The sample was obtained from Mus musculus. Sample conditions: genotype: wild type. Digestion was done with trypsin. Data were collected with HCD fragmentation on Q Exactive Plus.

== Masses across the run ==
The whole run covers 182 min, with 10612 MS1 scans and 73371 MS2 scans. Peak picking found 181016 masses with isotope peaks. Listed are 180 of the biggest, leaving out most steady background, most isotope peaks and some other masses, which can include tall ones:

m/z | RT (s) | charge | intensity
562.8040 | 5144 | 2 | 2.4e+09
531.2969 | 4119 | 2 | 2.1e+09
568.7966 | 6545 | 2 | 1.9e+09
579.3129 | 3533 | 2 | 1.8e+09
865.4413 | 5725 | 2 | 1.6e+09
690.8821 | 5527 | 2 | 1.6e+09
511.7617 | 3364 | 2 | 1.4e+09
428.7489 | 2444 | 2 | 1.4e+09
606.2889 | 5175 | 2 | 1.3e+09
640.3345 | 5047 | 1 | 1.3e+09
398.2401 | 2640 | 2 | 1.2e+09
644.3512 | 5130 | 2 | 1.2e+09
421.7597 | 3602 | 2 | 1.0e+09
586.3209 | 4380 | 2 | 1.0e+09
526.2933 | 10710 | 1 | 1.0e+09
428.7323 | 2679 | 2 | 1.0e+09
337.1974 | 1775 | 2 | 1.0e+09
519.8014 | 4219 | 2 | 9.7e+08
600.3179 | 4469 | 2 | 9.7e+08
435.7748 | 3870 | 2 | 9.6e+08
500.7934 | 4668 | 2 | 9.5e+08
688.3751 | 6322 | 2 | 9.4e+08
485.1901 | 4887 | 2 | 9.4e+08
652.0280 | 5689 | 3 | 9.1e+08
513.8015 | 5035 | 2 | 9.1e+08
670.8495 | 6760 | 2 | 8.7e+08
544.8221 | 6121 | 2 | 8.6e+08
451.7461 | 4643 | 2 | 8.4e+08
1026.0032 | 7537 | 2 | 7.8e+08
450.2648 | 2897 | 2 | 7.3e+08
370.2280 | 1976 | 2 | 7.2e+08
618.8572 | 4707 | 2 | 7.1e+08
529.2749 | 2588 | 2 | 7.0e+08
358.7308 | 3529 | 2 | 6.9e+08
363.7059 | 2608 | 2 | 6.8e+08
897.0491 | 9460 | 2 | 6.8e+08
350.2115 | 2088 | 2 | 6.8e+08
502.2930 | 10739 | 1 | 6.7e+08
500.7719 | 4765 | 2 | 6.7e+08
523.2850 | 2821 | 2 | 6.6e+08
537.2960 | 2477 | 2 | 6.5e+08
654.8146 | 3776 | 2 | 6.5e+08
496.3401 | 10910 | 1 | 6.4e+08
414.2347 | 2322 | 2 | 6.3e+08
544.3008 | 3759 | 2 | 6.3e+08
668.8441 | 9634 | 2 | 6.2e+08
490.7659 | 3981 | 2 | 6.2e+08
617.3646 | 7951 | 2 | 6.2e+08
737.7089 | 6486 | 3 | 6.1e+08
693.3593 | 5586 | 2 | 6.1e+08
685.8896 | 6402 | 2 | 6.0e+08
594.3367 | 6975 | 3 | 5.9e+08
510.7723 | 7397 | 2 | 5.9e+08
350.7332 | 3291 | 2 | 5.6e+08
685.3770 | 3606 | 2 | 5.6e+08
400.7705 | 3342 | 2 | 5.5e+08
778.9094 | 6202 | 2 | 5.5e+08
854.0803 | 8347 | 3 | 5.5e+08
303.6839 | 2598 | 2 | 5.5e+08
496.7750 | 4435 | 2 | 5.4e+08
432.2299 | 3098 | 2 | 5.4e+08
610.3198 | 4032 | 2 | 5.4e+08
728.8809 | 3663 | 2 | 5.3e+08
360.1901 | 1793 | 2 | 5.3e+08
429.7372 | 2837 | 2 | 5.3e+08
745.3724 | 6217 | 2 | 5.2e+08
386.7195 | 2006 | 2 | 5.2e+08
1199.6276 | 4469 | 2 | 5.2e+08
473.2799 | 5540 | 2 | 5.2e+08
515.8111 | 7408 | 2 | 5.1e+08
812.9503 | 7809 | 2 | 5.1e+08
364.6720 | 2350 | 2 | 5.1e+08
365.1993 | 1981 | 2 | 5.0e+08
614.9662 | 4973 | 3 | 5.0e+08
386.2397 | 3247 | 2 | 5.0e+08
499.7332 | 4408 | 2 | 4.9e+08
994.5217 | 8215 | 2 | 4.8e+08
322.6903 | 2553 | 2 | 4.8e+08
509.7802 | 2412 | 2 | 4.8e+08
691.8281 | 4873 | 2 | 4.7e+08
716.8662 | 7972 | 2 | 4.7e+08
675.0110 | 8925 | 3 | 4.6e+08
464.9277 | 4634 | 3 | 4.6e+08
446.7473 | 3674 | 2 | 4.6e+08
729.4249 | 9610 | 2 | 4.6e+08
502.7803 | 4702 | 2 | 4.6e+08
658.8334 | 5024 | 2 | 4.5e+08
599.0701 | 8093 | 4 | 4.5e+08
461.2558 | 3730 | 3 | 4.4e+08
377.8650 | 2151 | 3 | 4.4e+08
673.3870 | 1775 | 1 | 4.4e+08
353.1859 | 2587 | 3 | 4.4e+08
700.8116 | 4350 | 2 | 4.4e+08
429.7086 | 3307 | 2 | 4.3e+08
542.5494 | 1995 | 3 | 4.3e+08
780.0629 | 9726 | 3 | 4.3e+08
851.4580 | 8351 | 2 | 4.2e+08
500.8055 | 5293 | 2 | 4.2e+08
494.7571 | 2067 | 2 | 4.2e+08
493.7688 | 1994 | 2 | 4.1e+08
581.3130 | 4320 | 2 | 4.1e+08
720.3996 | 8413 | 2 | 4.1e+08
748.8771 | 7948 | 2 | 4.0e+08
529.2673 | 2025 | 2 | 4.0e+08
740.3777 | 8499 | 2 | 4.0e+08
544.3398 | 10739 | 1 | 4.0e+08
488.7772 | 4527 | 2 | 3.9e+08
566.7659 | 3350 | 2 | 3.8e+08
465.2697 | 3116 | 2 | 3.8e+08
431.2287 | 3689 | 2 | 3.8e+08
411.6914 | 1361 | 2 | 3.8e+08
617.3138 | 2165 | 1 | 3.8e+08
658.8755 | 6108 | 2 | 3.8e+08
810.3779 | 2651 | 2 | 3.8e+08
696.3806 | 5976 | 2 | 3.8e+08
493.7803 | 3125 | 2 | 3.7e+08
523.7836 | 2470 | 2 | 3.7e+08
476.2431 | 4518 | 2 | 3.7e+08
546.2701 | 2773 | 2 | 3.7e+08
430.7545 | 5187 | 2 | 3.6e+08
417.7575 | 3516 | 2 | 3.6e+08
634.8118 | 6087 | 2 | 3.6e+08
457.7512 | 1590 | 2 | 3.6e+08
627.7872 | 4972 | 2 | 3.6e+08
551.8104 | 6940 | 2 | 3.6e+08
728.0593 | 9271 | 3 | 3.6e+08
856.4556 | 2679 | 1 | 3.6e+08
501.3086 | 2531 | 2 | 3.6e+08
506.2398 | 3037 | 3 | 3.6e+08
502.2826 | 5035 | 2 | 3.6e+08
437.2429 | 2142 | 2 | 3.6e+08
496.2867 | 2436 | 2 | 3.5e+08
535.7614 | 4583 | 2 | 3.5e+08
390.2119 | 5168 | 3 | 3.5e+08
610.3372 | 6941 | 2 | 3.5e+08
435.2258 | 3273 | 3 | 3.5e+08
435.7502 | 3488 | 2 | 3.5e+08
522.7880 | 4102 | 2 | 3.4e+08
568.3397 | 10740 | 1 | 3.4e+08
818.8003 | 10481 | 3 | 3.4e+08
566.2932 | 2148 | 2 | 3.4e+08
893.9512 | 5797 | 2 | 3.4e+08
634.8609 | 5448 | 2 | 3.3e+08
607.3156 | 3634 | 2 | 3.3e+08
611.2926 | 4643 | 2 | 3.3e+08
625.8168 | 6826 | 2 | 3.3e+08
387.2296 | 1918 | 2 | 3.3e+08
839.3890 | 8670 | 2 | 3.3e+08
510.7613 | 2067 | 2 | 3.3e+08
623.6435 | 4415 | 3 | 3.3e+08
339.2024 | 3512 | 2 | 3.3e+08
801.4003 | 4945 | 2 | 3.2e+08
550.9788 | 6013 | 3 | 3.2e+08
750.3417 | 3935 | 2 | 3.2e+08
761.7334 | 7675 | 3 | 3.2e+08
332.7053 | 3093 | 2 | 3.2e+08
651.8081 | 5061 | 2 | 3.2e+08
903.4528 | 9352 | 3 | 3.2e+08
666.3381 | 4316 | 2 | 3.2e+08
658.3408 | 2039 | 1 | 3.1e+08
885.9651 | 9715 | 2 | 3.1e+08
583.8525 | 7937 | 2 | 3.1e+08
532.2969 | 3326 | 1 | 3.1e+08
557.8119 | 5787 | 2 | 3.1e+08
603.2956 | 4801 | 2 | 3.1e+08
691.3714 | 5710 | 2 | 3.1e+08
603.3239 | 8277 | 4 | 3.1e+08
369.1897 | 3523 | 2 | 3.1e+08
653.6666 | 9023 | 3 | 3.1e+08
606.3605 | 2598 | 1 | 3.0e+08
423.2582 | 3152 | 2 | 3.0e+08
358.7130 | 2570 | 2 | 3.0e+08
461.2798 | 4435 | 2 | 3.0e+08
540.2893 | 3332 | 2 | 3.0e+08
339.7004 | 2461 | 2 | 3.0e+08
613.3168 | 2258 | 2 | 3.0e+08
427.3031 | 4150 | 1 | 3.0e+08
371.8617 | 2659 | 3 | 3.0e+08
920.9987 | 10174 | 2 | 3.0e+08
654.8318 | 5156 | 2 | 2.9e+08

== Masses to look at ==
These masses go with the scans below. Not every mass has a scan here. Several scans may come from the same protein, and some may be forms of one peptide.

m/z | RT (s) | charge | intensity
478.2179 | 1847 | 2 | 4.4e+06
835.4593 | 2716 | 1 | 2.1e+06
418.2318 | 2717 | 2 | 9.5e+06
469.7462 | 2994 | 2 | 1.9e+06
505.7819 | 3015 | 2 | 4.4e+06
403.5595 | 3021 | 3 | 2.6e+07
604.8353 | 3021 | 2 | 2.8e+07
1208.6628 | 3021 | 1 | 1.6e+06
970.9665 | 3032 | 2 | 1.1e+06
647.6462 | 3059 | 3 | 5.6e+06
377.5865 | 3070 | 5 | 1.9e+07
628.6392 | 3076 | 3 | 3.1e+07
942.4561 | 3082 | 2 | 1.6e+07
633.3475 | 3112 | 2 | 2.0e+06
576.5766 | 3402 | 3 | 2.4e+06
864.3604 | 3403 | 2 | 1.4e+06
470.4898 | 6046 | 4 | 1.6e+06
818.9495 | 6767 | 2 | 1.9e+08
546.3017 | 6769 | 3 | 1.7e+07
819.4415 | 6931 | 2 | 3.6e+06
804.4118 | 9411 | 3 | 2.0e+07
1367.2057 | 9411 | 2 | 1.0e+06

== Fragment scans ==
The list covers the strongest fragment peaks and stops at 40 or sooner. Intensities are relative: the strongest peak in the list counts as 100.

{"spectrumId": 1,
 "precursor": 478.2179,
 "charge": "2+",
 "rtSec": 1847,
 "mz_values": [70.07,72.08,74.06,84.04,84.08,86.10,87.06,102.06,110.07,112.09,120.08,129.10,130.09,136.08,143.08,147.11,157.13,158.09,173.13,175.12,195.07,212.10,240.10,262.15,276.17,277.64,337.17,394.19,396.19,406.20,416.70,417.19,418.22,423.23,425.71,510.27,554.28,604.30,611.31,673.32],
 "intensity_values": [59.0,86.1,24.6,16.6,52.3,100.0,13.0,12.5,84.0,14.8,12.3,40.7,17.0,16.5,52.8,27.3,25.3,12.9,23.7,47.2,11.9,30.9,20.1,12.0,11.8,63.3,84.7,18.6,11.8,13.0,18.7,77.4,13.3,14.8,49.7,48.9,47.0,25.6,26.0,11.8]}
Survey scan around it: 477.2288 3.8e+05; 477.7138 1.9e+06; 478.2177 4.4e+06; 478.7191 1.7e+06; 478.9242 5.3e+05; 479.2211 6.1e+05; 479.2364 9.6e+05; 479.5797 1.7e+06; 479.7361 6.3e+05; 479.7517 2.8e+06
Likeliest peptide: no reliable match

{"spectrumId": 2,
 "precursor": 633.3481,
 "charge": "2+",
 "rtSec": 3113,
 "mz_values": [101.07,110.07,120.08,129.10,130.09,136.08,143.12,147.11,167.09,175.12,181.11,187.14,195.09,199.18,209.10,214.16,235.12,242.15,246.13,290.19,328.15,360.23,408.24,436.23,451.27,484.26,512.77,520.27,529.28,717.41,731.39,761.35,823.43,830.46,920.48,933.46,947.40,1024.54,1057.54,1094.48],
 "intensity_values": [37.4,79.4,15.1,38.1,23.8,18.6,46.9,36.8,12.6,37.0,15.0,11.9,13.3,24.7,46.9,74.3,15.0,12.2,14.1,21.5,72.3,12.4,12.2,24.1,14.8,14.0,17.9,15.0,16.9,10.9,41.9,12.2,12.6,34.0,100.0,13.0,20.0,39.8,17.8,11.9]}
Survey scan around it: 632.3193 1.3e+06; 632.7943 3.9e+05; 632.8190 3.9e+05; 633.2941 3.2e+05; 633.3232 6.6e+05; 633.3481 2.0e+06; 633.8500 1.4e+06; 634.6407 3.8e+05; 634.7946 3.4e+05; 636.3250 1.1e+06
Likeliest peptide: [Carbamidomethyl]-AIGHVIEEGGVK
Confidence: tentative, 60%
Next best: nothing close
Source protein: Neuronal-specific septin-3 (Septin3, Q9Z1S5), if the peptide is right
Peak assignments: a1 at 101.07, imm(H) at 110.07, y1-H2O at 129.10, y1-NH3 at 130.09, y1 at 147.11, internal GH-CO at 167.09, internal GH at 195.09, a2 at 214.16, b2 at 242.15, y4 at 360.23, a4 at 408.24, b4 at 436.23, y9 2+ at 484.26, y10 2+ at 512.77, y7 at 731.39, y8 at 830.46, y10 at 1024.54

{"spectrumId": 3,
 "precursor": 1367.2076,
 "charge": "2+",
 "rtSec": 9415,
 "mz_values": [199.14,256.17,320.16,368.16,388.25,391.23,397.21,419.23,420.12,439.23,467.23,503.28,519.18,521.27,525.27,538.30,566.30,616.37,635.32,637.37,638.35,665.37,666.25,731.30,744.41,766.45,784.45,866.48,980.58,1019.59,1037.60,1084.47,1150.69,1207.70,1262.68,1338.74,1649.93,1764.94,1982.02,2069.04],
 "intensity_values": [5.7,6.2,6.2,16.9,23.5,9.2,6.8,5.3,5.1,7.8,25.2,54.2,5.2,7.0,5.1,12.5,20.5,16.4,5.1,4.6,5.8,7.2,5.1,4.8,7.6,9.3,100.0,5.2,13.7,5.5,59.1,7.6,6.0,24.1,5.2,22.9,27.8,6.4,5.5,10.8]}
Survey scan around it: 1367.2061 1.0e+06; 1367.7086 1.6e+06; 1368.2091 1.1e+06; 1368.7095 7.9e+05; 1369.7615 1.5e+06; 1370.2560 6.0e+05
Likeliest peptide: VVGYFVSGC[Carbamidomethyl]DPTIMGIGPVPAIN[Deamidated]GALK
Confidence: confident, 99%
Next best: nothing close
Source protein: 3-ketoacyl-CoA thiolase, mitochondrial (Acaa2, Q8BWT1)
Peak assignments: b2 at 199.14, b3 at 256.17, internal VGY at 320.16, internal GYF at 368.16, y4 at 388.25, a4 at 391.23, internal PAIN[Deamidated] at 397.21, b4 at 419.23, internal SGC[Carbamidomethyl]D at 420.12, internal VGYF at 467.23, y5 at 503.28, internal PAIN[Deamidated]GA at 525.27, a5 at 538.30, b5 at 566.30, y6 at 616.37, a6 at 637.37, b6 at 665.37, y8 at 784.45, y10 at 980.58, y11 at 1037.60, b10 at 1084.47, y13 at 1207.70, y14 at 1338.74, y17 at 1649.93, y18 at 1764.94, y20 at 1982.02, y21 at 2069.04

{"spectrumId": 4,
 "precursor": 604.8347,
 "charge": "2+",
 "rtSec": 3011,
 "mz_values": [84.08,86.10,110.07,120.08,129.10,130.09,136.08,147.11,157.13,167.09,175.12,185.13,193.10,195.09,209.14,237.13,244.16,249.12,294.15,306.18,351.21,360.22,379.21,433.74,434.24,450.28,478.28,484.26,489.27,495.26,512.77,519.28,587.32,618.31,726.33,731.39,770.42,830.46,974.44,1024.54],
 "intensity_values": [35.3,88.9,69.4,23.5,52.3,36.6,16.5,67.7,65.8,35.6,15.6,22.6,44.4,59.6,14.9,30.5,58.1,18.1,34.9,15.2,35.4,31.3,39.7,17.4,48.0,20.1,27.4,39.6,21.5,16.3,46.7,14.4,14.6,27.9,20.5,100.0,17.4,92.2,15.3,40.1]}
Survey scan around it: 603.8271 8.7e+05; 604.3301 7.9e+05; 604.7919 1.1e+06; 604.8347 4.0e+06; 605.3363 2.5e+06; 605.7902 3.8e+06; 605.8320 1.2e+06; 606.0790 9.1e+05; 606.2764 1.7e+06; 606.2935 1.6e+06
Likeliest peptide: AIGHVIEEGGVK
Confidence: confident, 99%
Next best: nothing close
Source protein: Neuronal-specific septin-3 (Septin3, Q9Z1S5)
Peak assignments: imm(K-NH3) at 84.08, imm(L/I) at 86.10, imm(H) at 110.07, y1-H2O at 129.10, y1-NH3 at 130.09, y1 at 147.11, a2 at 157.13, internal GH-CO at 167.09, b2 at 185.13, internal GH at 195.09, internal HV-CO at 209.14, internal HV at 237.13, internal GHV at 294.15, a4 at 351.21, y4 at 360.22, b4 at 379.21, a5 at 450.28, b5 at 478.28, y9 2+ at 484.26, y5 at 489.27, y10 2+ at 512.77, y6 at 618.31, y7 at 731.39, y8 at 830.46, y10 at 1024.54

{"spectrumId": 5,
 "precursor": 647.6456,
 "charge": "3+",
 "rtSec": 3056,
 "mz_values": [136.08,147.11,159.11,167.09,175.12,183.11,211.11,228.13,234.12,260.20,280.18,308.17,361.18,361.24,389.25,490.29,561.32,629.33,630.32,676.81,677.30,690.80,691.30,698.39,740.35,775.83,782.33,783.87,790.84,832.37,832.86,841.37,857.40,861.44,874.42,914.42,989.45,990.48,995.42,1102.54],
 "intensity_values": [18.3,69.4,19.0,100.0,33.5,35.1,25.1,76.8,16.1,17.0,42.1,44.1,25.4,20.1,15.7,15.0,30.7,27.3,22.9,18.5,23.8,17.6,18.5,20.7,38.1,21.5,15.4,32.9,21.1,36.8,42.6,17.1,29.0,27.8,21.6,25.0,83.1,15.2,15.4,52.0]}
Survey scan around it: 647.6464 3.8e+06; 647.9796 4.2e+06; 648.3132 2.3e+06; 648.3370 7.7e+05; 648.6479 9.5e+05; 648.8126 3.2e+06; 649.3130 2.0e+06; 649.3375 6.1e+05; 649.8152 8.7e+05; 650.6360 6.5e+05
Likeliest peptide: LNFSHGTH[Carbamidomethyl]EYHAETIK
Confidence: tentative, 40%
Next best: LNFSH[Carbamidomethyl]GTHEYHAETIK, doubtful, 30%
Source protein: Pyruvate kinase PKM (Pkm, P52480), if the peptide is right
Peak assignments (best match): imm(Y) at 136.08, y1 at 147.11, b2-NH3 at 211.11, b2 at 228.13, y2 at 260.20, y3 at 361.24, y4 at 490.29, y5 at 561.32, b11 2+ at 690.80, b11 2+ 13C at 691.30, y6 at 698.39, y12 2+ at 740.35, b13-NH3 2+ at 782.33, y13 2+ at 783.87, b13 2+ at 790.84, b14-H2O 2+ at 832.37, b14-H2O 2+ 13C at 832.86, b14 2+ at 841.37, y14 2+ at 857.40, y7 at 861.44, y15 2+ at 914.42, y8 at 990.48

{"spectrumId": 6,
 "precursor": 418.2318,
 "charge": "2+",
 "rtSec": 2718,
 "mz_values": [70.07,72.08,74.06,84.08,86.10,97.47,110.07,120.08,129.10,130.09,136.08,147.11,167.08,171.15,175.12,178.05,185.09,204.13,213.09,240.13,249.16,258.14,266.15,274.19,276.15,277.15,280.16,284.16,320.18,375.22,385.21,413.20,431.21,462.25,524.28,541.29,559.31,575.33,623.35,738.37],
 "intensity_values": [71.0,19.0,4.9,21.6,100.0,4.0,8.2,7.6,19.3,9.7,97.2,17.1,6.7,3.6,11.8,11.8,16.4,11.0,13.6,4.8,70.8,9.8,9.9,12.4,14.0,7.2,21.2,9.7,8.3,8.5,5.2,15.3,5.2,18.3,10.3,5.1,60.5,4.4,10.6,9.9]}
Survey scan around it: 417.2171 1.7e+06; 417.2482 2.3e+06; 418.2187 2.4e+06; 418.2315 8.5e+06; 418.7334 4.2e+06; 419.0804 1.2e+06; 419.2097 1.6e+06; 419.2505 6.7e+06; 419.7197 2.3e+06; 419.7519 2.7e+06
Likeliest peptide: LYPSVEK
Confidence: confident, 99%
Next best: nothing close
Source protein: Mitochondrial fission process protein 1 (Mtfp1, Q9CRB8)
Peak assignments: imm(P) at 70.07, imm(V) at 72.08, imm(K-NH3) at 84.08, imm(L/I) at 86.10, y1-H2O at 129.10, y1-NH3 at 130.09, imm(Y) at 136.08, y1 at 147.11, internal PS-H2O at 167.08, internal PS at 185.09, a2 at 249.16, y2-H2O at 258.14, internal PSV-H2O at 266.15, y2 at 276.15, b2 at 277.15, y5 2+ at 280.16, internal PSV at 284.16, y3 at 375.22, internal PSVE at 413.20, y4 at 462.25, y5-H2O at 541.29, y5 at 559.31

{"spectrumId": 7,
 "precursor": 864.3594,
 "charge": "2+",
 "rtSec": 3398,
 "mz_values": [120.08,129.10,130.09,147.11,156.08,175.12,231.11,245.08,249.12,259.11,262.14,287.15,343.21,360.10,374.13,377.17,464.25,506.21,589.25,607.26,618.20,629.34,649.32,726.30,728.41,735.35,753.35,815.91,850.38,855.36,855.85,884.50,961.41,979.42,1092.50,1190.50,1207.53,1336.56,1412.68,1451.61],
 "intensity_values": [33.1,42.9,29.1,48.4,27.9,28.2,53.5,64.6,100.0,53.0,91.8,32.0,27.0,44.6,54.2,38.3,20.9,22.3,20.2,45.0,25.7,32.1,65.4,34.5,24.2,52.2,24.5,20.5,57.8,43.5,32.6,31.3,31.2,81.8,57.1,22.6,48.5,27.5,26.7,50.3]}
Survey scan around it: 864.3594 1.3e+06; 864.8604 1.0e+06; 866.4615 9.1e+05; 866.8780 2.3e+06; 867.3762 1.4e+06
Likeliest peptide: EFDEDLEDKTEN[Deamidated]DK
Confidence: confident, 99%
Next best: nothing close
Source protein: Neuronal-specific septin-3 (Septin3, Q9Z1S5)
Peak assignments: imm(F) at 120.08, y1-H2O at 129.10, y1-NH3 at 130.09, y1 at 147.11, internal DE at 245.08, a2 at 249.12, b2-H2O at 259.11, y2 at 262.14, internal DED at 360.10, b3-H2O at 374.13, y3 at 377.17, y4 at 506.21, y5-H2O at 589.25, y5 at 607.26, b5-H2O at 618.20, y12 2+ at 726.30, y6 at 735.35, y7 at 850.38, precursor-H2O 2+ at 855.36, precursor-NH3 2+ at 855.85, y8-H2O at 961.41, y8 at 979.42, y9 at 1092.50, y10-NH3 at 1190.50, y10 at 1207.53, y11 at 1336.56, y12 at 1451.61

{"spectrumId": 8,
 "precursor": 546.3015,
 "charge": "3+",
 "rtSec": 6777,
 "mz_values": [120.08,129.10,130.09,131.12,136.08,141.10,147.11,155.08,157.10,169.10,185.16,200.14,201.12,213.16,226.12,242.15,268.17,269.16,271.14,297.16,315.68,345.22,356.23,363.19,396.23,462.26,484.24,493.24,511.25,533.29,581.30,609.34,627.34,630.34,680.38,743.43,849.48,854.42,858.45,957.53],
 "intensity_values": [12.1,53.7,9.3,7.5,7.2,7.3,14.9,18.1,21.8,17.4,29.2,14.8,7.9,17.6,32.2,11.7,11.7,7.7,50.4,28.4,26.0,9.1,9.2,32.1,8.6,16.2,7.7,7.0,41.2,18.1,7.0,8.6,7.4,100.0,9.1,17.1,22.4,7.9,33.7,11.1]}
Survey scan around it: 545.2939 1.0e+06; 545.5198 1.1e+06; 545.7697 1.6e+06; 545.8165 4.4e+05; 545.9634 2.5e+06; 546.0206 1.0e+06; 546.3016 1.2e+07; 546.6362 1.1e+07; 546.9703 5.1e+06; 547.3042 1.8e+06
Likeliest peptide: GVNLPGAAVDLPAVSEK
Confidence: confident, 99%
Next best: nothing close
Source protein: Pyruvate kinase PKM (Pkm, P52480)
Peak assignments: a2 at 129.10, y1-NH3 at 130.09, internal PA-CO at 141.10, y1 at 147.11, internal PG at 155.08, b2 at 157.10, internal PA at 169.10, internal PGA at 226.12, internal AAV at 242.15, internal LPG at 268.17, b3 at 271.14, internal PGAA at 297.16, y6 2+ at 315.68, y3 at 363.19, internal PGAAV at 396.23, y4 at 462.26, internal PAVSE at 484.24, internal PGAAVD at 511.25, y5 at 533.29, b7 at 609.34, y13 2+ at 627.34, y6 at 630.34, b8 at 680.38, y7 at 743.43, y8 at 858.45, y9 at 957.53

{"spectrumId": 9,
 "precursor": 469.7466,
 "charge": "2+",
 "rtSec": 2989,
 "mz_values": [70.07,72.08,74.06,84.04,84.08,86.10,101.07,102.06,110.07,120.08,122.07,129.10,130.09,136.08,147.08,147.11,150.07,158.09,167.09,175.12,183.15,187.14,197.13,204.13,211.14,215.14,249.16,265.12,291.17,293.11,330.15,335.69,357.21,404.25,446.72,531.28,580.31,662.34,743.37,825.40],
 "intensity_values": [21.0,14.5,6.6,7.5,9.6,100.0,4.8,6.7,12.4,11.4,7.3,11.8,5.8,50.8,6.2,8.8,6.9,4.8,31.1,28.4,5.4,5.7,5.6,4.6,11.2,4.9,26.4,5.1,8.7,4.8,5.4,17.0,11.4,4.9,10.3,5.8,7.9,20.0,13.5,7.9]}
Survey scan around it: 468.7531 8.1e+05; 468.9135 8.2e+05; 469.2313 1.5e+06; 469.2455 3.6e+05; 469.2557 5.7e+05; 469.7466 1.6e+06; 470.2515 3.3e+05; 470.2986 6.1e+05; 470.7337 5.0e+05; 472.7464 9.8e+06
Likeliest peptide: LYEQ[Deamidated]LSGK
Confidence: fairly confident, 90%
Next best: nothing close
Source protein: Phosphatidylethanolamine-binding protein 1 (Pebp1, P70296)
Peak assignments: imm(E-H2O) at 84.04, imm(K-NH3) at 84.08, imm(L/I) at 86.10, imm(E) at 102.06, y1-H2O at 129.10, y1-NH3 at 130.09, imm(Y) at 136.08, y1 at 147.11, y2 at 204.13, a2 at 249.16, internal YE-CO at 265.12, y3 at 291.17, internal YE at 293.11, y4 at 404.25, y6 at 662.34, y7 at 825.40

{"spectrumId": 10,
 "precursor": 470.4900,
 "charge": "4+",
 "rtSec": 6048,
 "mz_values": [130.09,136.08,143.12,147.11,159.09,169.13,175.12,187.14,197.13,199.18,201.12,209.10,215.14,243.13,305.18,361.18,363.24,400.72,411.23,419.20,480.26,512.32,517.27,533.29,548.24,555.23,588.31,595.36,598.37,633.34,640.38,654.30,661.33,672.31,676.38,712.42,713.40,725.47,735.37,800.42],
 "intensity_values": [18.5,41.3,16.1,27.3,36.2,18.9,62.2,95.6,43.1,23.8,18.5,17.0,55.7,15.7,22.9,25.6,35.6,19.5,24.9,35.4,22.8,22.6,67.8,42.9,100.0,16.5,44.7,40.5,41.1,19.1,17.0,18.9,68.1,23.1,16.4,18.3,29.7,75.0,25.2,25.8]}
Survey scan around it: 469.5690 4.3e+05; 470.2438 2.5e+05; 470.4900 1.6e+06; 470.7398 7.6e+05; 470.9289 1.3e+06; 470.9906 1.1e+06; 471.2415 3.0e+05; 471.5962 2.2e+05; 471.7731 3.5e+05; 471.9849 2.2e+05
Likeliest peptide: RFDEILEASDGIM[Carbamidomethyl]VAR
Confidence: doubtful, 35%
Next best: nothing close
Source protein: Pyruvate kinase PKM (Pkm, P52480), if the peptide is right
Peak assignments: y1 at 175.12, b3 at 419.20, y4 at 533.29, b4 at 548.24, a5 at 633.34, b5 at 661.33

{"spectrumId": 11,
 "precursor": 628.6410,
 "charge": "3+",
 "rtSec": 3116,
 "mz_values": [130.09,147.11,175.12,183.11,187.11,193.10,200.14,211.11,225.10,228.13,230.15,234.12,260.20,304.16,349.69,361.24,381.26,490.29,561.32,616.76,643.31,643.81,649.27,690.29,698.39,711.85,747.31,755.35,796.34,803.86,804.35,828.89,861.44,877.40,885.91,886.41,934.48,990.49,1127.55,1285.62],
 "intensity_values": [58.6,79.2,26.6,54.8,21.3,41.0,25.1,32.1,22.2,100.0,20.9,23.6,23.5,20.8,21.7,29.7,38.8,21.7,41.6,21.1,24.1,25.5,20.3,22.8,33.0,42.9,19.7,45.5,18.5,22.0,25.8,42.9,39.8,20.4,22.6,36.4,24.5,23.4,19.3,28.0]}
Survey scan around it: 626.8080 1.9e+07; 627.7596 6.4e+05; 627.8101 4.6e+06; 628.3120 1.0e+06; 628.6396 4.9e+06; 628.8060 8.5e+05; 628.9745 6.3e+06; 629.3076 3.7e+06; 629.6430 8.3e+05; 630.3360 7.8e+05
Likeliest peptide: LNFSHGTHEYHAETIK
Confidence: confident, 99%
Next best: nothing close
Source protein: Pyruvate kinase PKM (Pkm, P52480)
Peak assignments: y1-NH3 at 130.09, y1 at 147.11, a2 at 200.14, b2-NH3 at 211.11, internal SH at 225.10, b2 at 228.13, y2 at 260.20, y6 2+ at 349.69, y3 at 361.24, y4 at 490.29, y5 at 561.32, y11 2+ at 643.31, y11 2+ 13C at 643.81, y12 2+ at 711.85, y13 2+ at 755.35, b14-H2O 2+ at 803.86, b14-NH3 2+ at 804.35, y14 2+ at 828.89, y7 at 861.44, b8-NH3 at 877.40, y15 2+ at 885.91, y15 2+ 13C at 886.41, y8 at 990.49, y9 at 1127.55, y11 at 1285.62

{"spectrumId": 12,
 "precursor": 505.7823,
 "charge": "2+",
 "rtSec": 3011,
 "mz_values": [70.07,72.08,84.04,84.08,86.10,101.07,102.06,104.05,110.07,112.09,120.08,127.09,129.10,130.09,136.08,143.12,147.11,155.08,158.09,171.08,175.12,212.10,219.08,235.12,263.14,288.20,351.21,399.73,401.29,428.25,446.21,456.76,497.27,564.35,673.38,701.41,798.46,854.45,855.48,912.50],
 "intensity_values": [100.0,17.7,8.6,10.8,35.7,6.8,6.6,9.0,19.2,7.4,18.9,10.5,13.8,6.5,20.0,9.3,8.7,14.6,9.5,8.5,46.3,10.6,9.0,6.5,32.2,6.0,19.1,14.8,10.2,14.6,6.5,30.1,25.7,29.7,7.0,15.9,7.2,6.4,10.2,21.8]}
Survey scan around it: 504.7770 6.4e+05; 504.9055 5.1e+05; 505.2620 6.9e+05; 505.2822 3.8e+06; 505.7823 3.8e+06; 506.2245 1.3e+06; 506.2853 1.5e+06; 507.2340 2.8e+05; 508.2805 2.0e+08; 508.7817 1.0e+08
Likeliest peptide: PGGPHYILR via the M+1 peak
Confidence: fairly confident, 90%
Next best: RQLQFYR, doubtful, 5%
Source protein: Delta-1-pyrroline-5-carboxylate dehydrogenase, mitochondrial (Aldh4a1, Q8CHT0)
Peak assignments (best match): imm(P) at 70.07, imm(L/I) at 86.10, imm(H) at 110.07, imm(R-NH3) at 112.09, a2 at 127.09, imm(Y) at 136.08, b2 at 155.08, y1-NH3 at 158.09, y1 at 175.12, b3 at 212.10, internal PH at 235.12, y2 at 288.20, y5 2+ at 351.21, y6 2+ at 399.73, y3 at 401.29, y7 2+ at 428.25, b5 at 446.21, y8 2+ at 456.76, y4 at 564.35, y5 at 701.41, y6 at 798.46, y7 at 855.48, y8 at 912.50

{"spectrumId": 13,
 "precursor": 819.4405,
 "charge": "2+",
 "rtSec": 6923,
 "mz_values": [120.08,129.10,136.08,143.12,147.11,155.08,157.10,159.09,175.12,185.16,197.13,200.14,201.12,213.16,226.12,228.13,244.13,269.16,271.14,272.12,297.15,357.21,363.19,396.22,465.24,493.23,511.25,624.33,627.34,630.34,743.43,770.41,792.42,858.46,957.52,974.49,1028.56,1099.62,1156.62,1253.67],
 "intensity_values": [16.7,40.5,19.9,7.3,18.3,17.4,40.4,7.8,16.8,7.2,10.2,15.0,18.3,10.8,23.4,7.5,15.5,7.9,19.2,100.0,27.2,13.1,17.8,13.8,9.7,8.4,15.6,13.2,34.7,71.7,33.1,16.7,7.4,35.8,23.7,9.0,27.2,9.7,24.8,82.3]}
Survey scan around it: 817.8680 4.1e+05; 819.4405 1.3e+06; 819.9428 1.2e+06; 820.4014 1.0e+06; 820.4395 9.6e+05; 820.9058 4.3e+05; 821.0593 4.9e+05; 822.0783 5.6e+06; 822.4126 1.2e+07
Compared with scan 8, the neutral mass is about 0.98 Da heavier. Recurring here: scan 8's b2, y1, y3, y6, y7, y8, y9 and y13 2+. Shifted by that mass: scan 8's b3 to 272.12.
Likeliest peptide: GVN[Deamidated]LPGAAVDLPAVSEK
Confidence: confident, 98%
Next best: nothing close
Source protein: Pyruvate kinase PKM (Pkm, P52480)
Peak assignments: a2 at 129.10, y1 at 147.11, internal PG at 155.08, b2 at 157.10, internal PGA at 226.12, a3 at 244.13, b3 at 272.12, internal PGAA at 297.15, y3 at 363.19, internal PGAAV at 396.22, internal PGAAVD at 511.25, y13 2+ at 627.34, y6 at 630.34, y7 at 743.43, y8 at 858.46, y9 at 957.52, y10 at 1028.56, y12 at 1156.62, y13 at 1253.67

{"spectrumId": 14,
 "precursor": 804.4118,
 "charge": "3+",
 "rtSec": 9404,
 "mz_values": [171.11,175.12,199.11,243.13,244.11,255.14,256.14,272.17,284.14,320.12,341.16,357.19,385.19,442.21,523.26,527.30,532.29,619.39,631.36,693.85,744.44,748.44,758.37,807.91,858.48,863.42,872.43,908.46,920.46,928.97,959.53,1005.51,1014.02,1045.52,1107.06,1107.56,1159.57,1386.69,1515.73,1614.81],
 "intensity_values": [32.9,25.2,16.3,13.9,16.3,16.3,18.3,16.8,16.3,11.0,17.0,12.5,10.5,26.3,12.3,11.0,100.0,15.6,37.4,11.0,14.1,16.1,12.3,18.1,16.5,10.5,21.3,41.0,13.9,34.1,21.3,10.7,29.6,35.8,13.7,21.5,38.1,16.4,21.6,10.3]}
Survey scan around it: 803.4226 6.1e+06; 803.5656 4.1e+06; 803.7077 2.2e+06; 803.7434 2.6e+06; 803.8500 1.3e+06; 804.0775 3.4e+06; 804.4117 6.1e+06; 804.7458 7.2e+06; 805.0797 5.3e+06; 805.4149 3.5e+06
Likeliest peptide: TPWGIIEVENLNHC[Carbamidomethyl]EFALLR
Confidence: confident, 99%
Next best: nothing close
Source protein: Neuronal-specific septin-3 (Septin3, Q9Z1S5)
Peak assignments: a2 at 171.11, y1 at 175.12, b2 at 199.11, internal IE at 243.13, internal WG at 244.11, internal PW-CO at 256.14, internal PW at 284.14, internal PWG at 341.16, a3 at 357.19, b3 at 385.19, b4 at 442.21, y8 2+ at 523.26, y5 at 619.39, y11 2+ at 693.85, y6 at 748.44, y12 2+ at 758.37, y13 2+ at 807.91, y14-H2O 2+ at 863.42, y14 2+ at 872.43, y7 at 908.46, y15-NH3 2+ at 920.46, y15 2+ at 928.97, y17-NH3 2+ at 1005.51, y17 2+ at 1014.02, y8 at 1045.52, y18 2+ at 1107.06, y18 2+ 13C at 1107.56, y9 at 1159.57, y11 at 1386.69, y12 at 1515.73, y13 at 1614.81

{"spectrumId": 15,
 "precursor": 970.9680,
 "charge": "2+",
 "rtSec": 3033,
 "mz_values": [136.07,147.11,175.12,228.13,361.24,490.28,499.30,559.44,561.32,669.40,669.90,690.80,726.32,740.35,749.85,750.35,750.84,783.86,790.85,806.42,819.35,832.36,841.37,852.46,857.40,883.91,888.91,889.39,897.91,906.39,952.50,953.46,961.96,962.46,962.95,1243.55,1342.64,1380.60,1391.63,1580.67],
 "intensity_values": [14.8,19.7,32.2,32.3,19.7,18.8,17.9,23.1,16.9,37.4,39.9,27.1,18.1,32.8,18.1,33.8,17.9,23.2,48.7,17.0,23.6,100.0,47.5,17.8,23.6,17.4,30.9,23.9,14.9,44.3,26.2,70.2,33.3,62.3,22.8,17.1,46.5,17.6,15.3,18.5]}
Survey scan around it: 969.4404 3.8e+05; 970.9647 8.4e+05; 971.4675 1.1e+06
Against scan 11, this peptide measures about 57.02 Da heavier. The peaks in common include that scan's b2, y1, y3, y4 and y5. Shifted by that mass, divided by the ion's charge: that scan's y11 to 1342.64, y12 2+ to 740.35, y13 2+ to 783.86, y14 2+ to 857.40.
Likeliest peptide: LNFSHGTH[Carbamidomethyl]EYHAETIK
Confidence: tentative, 55%
Next best: LNFSHGTHEYH[Carbamidomethyl]AETIK, doubtful, 10%; LNFSHGTHE[Carbamidomethyl]YHAETIK, doubtful, 5%
Source protein: Pyruvate kinase PKM (Pkm, P52480), if the peptide is right
Peak assignments (best match): imm(Y) at 136.07, y1 at 147.11, b2 at 228.13, y3 at 361.24, y4 at 490.28, y5 at 561.32, b11 2+ at 690.80, b12 2+ at 726.32, y12 2+ at 740.35, y13 2+ at 783.86, b13 2+ at 790.85, b14-H2O 2+ at 832.36, b14 2+ at 841.37, y14 2+ at 857.40, b15-H2O 2+ at 888.91, b15-NH3 2+ at 889.39, b15 2+ at 897.91, precursor-H2O 2+ at 961.96, precursor-NH3 2+ at 962.46, b10 at 1243.55, y11 at 1342.64, b11 at 1380.60, b13 at 1580.67

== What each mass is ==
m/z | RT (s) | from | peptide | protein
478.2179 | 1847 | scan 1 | unknown | -
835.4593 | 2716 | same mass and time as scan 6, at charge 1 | LYPSVEK | Mtfp1
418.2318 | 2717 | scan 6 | LYPSVEK | Mtfp1
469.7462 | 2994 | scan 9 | LYEQ[Deamidated]LSGK | Pebp1
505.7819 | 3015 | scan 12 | PGGPHYILR via the M+1 peak | Aldh4a1
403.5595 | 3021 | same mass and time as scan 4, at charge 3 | AIGHVIEEGGVK | Septin3
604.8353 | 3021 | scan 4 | AIGHVIEEGGVK | Septin3
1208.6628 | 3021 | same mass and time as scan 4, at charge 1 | AIGHVIEEGGVK | Septin3
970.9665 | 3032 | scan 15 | LNFSHGTH[Carbamidomethyl]EYHAETIK (uncertain) | Pkm, if the peptide is right
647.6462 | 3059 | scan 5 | LNFSHGTH[Carbamidomethyl]EYHAETIK (only a guess) | Pkm, if the peptide is right
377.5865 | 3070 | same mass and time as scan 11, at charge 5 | LNFSHGTHEYHAETIK | Pkm
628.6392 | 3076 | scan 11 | LNFSHGTHEYHAETIK | Pkm
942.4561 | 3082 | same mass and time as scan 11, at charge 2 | LNFSHGTHEYHAETIK | Pkm
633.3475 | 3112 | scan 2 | [Carbamidomethyl]-AIGHVIEEGGVK (uncertain) | Septin3, if the peptide is right
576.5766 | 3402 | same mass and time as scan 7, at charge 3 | EFDEDLEDKTEN[Deamidated]DK | Septin3
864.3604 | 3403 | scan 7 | EFDEDLEDKTEN[Deamidated]DK | Septin3
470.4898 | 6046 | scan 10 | RFDEILEASDGIM[Carbamidomethyl]VAR (only a guess) | Pkm, if the peptide is right
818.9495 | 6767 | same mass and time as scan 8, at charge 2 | GVNLPGAAVDLPAVSEK | Pkm
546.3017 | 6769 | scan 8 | GVNLPGAAVDLPAVSEK | Pkm
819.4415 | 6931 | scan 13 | GVN[Deamidated]LPGAAVDLPAVSEK | Pkm
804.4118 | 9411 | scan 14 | TPWGIIEVENLNHC[Carbamidomethyl]EFALLR | Septin3
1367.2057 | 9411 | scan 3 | VVGYFVSGC[Carbamidomethyl]DPTIMGIGPVPAIN[Deamidated]GALK | Acaa2

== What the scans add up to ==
- Scans 4, 7 and 14: 3 peptides of Neuronal-specific septin-3 (Septin3, Q9Z1S5). These scans cover residues 107-118, 240-253 and 282-301 of its 350 residues. Scan 2 may belong here too.
- Scans 8, 11 and 13: 2 peptides of Pyruvate kinase PKM (Pkm, P52480). These scans cover residues 74-89 and 208-224 of its 531 residues. Scans 5, 10 and 15 may belong here too.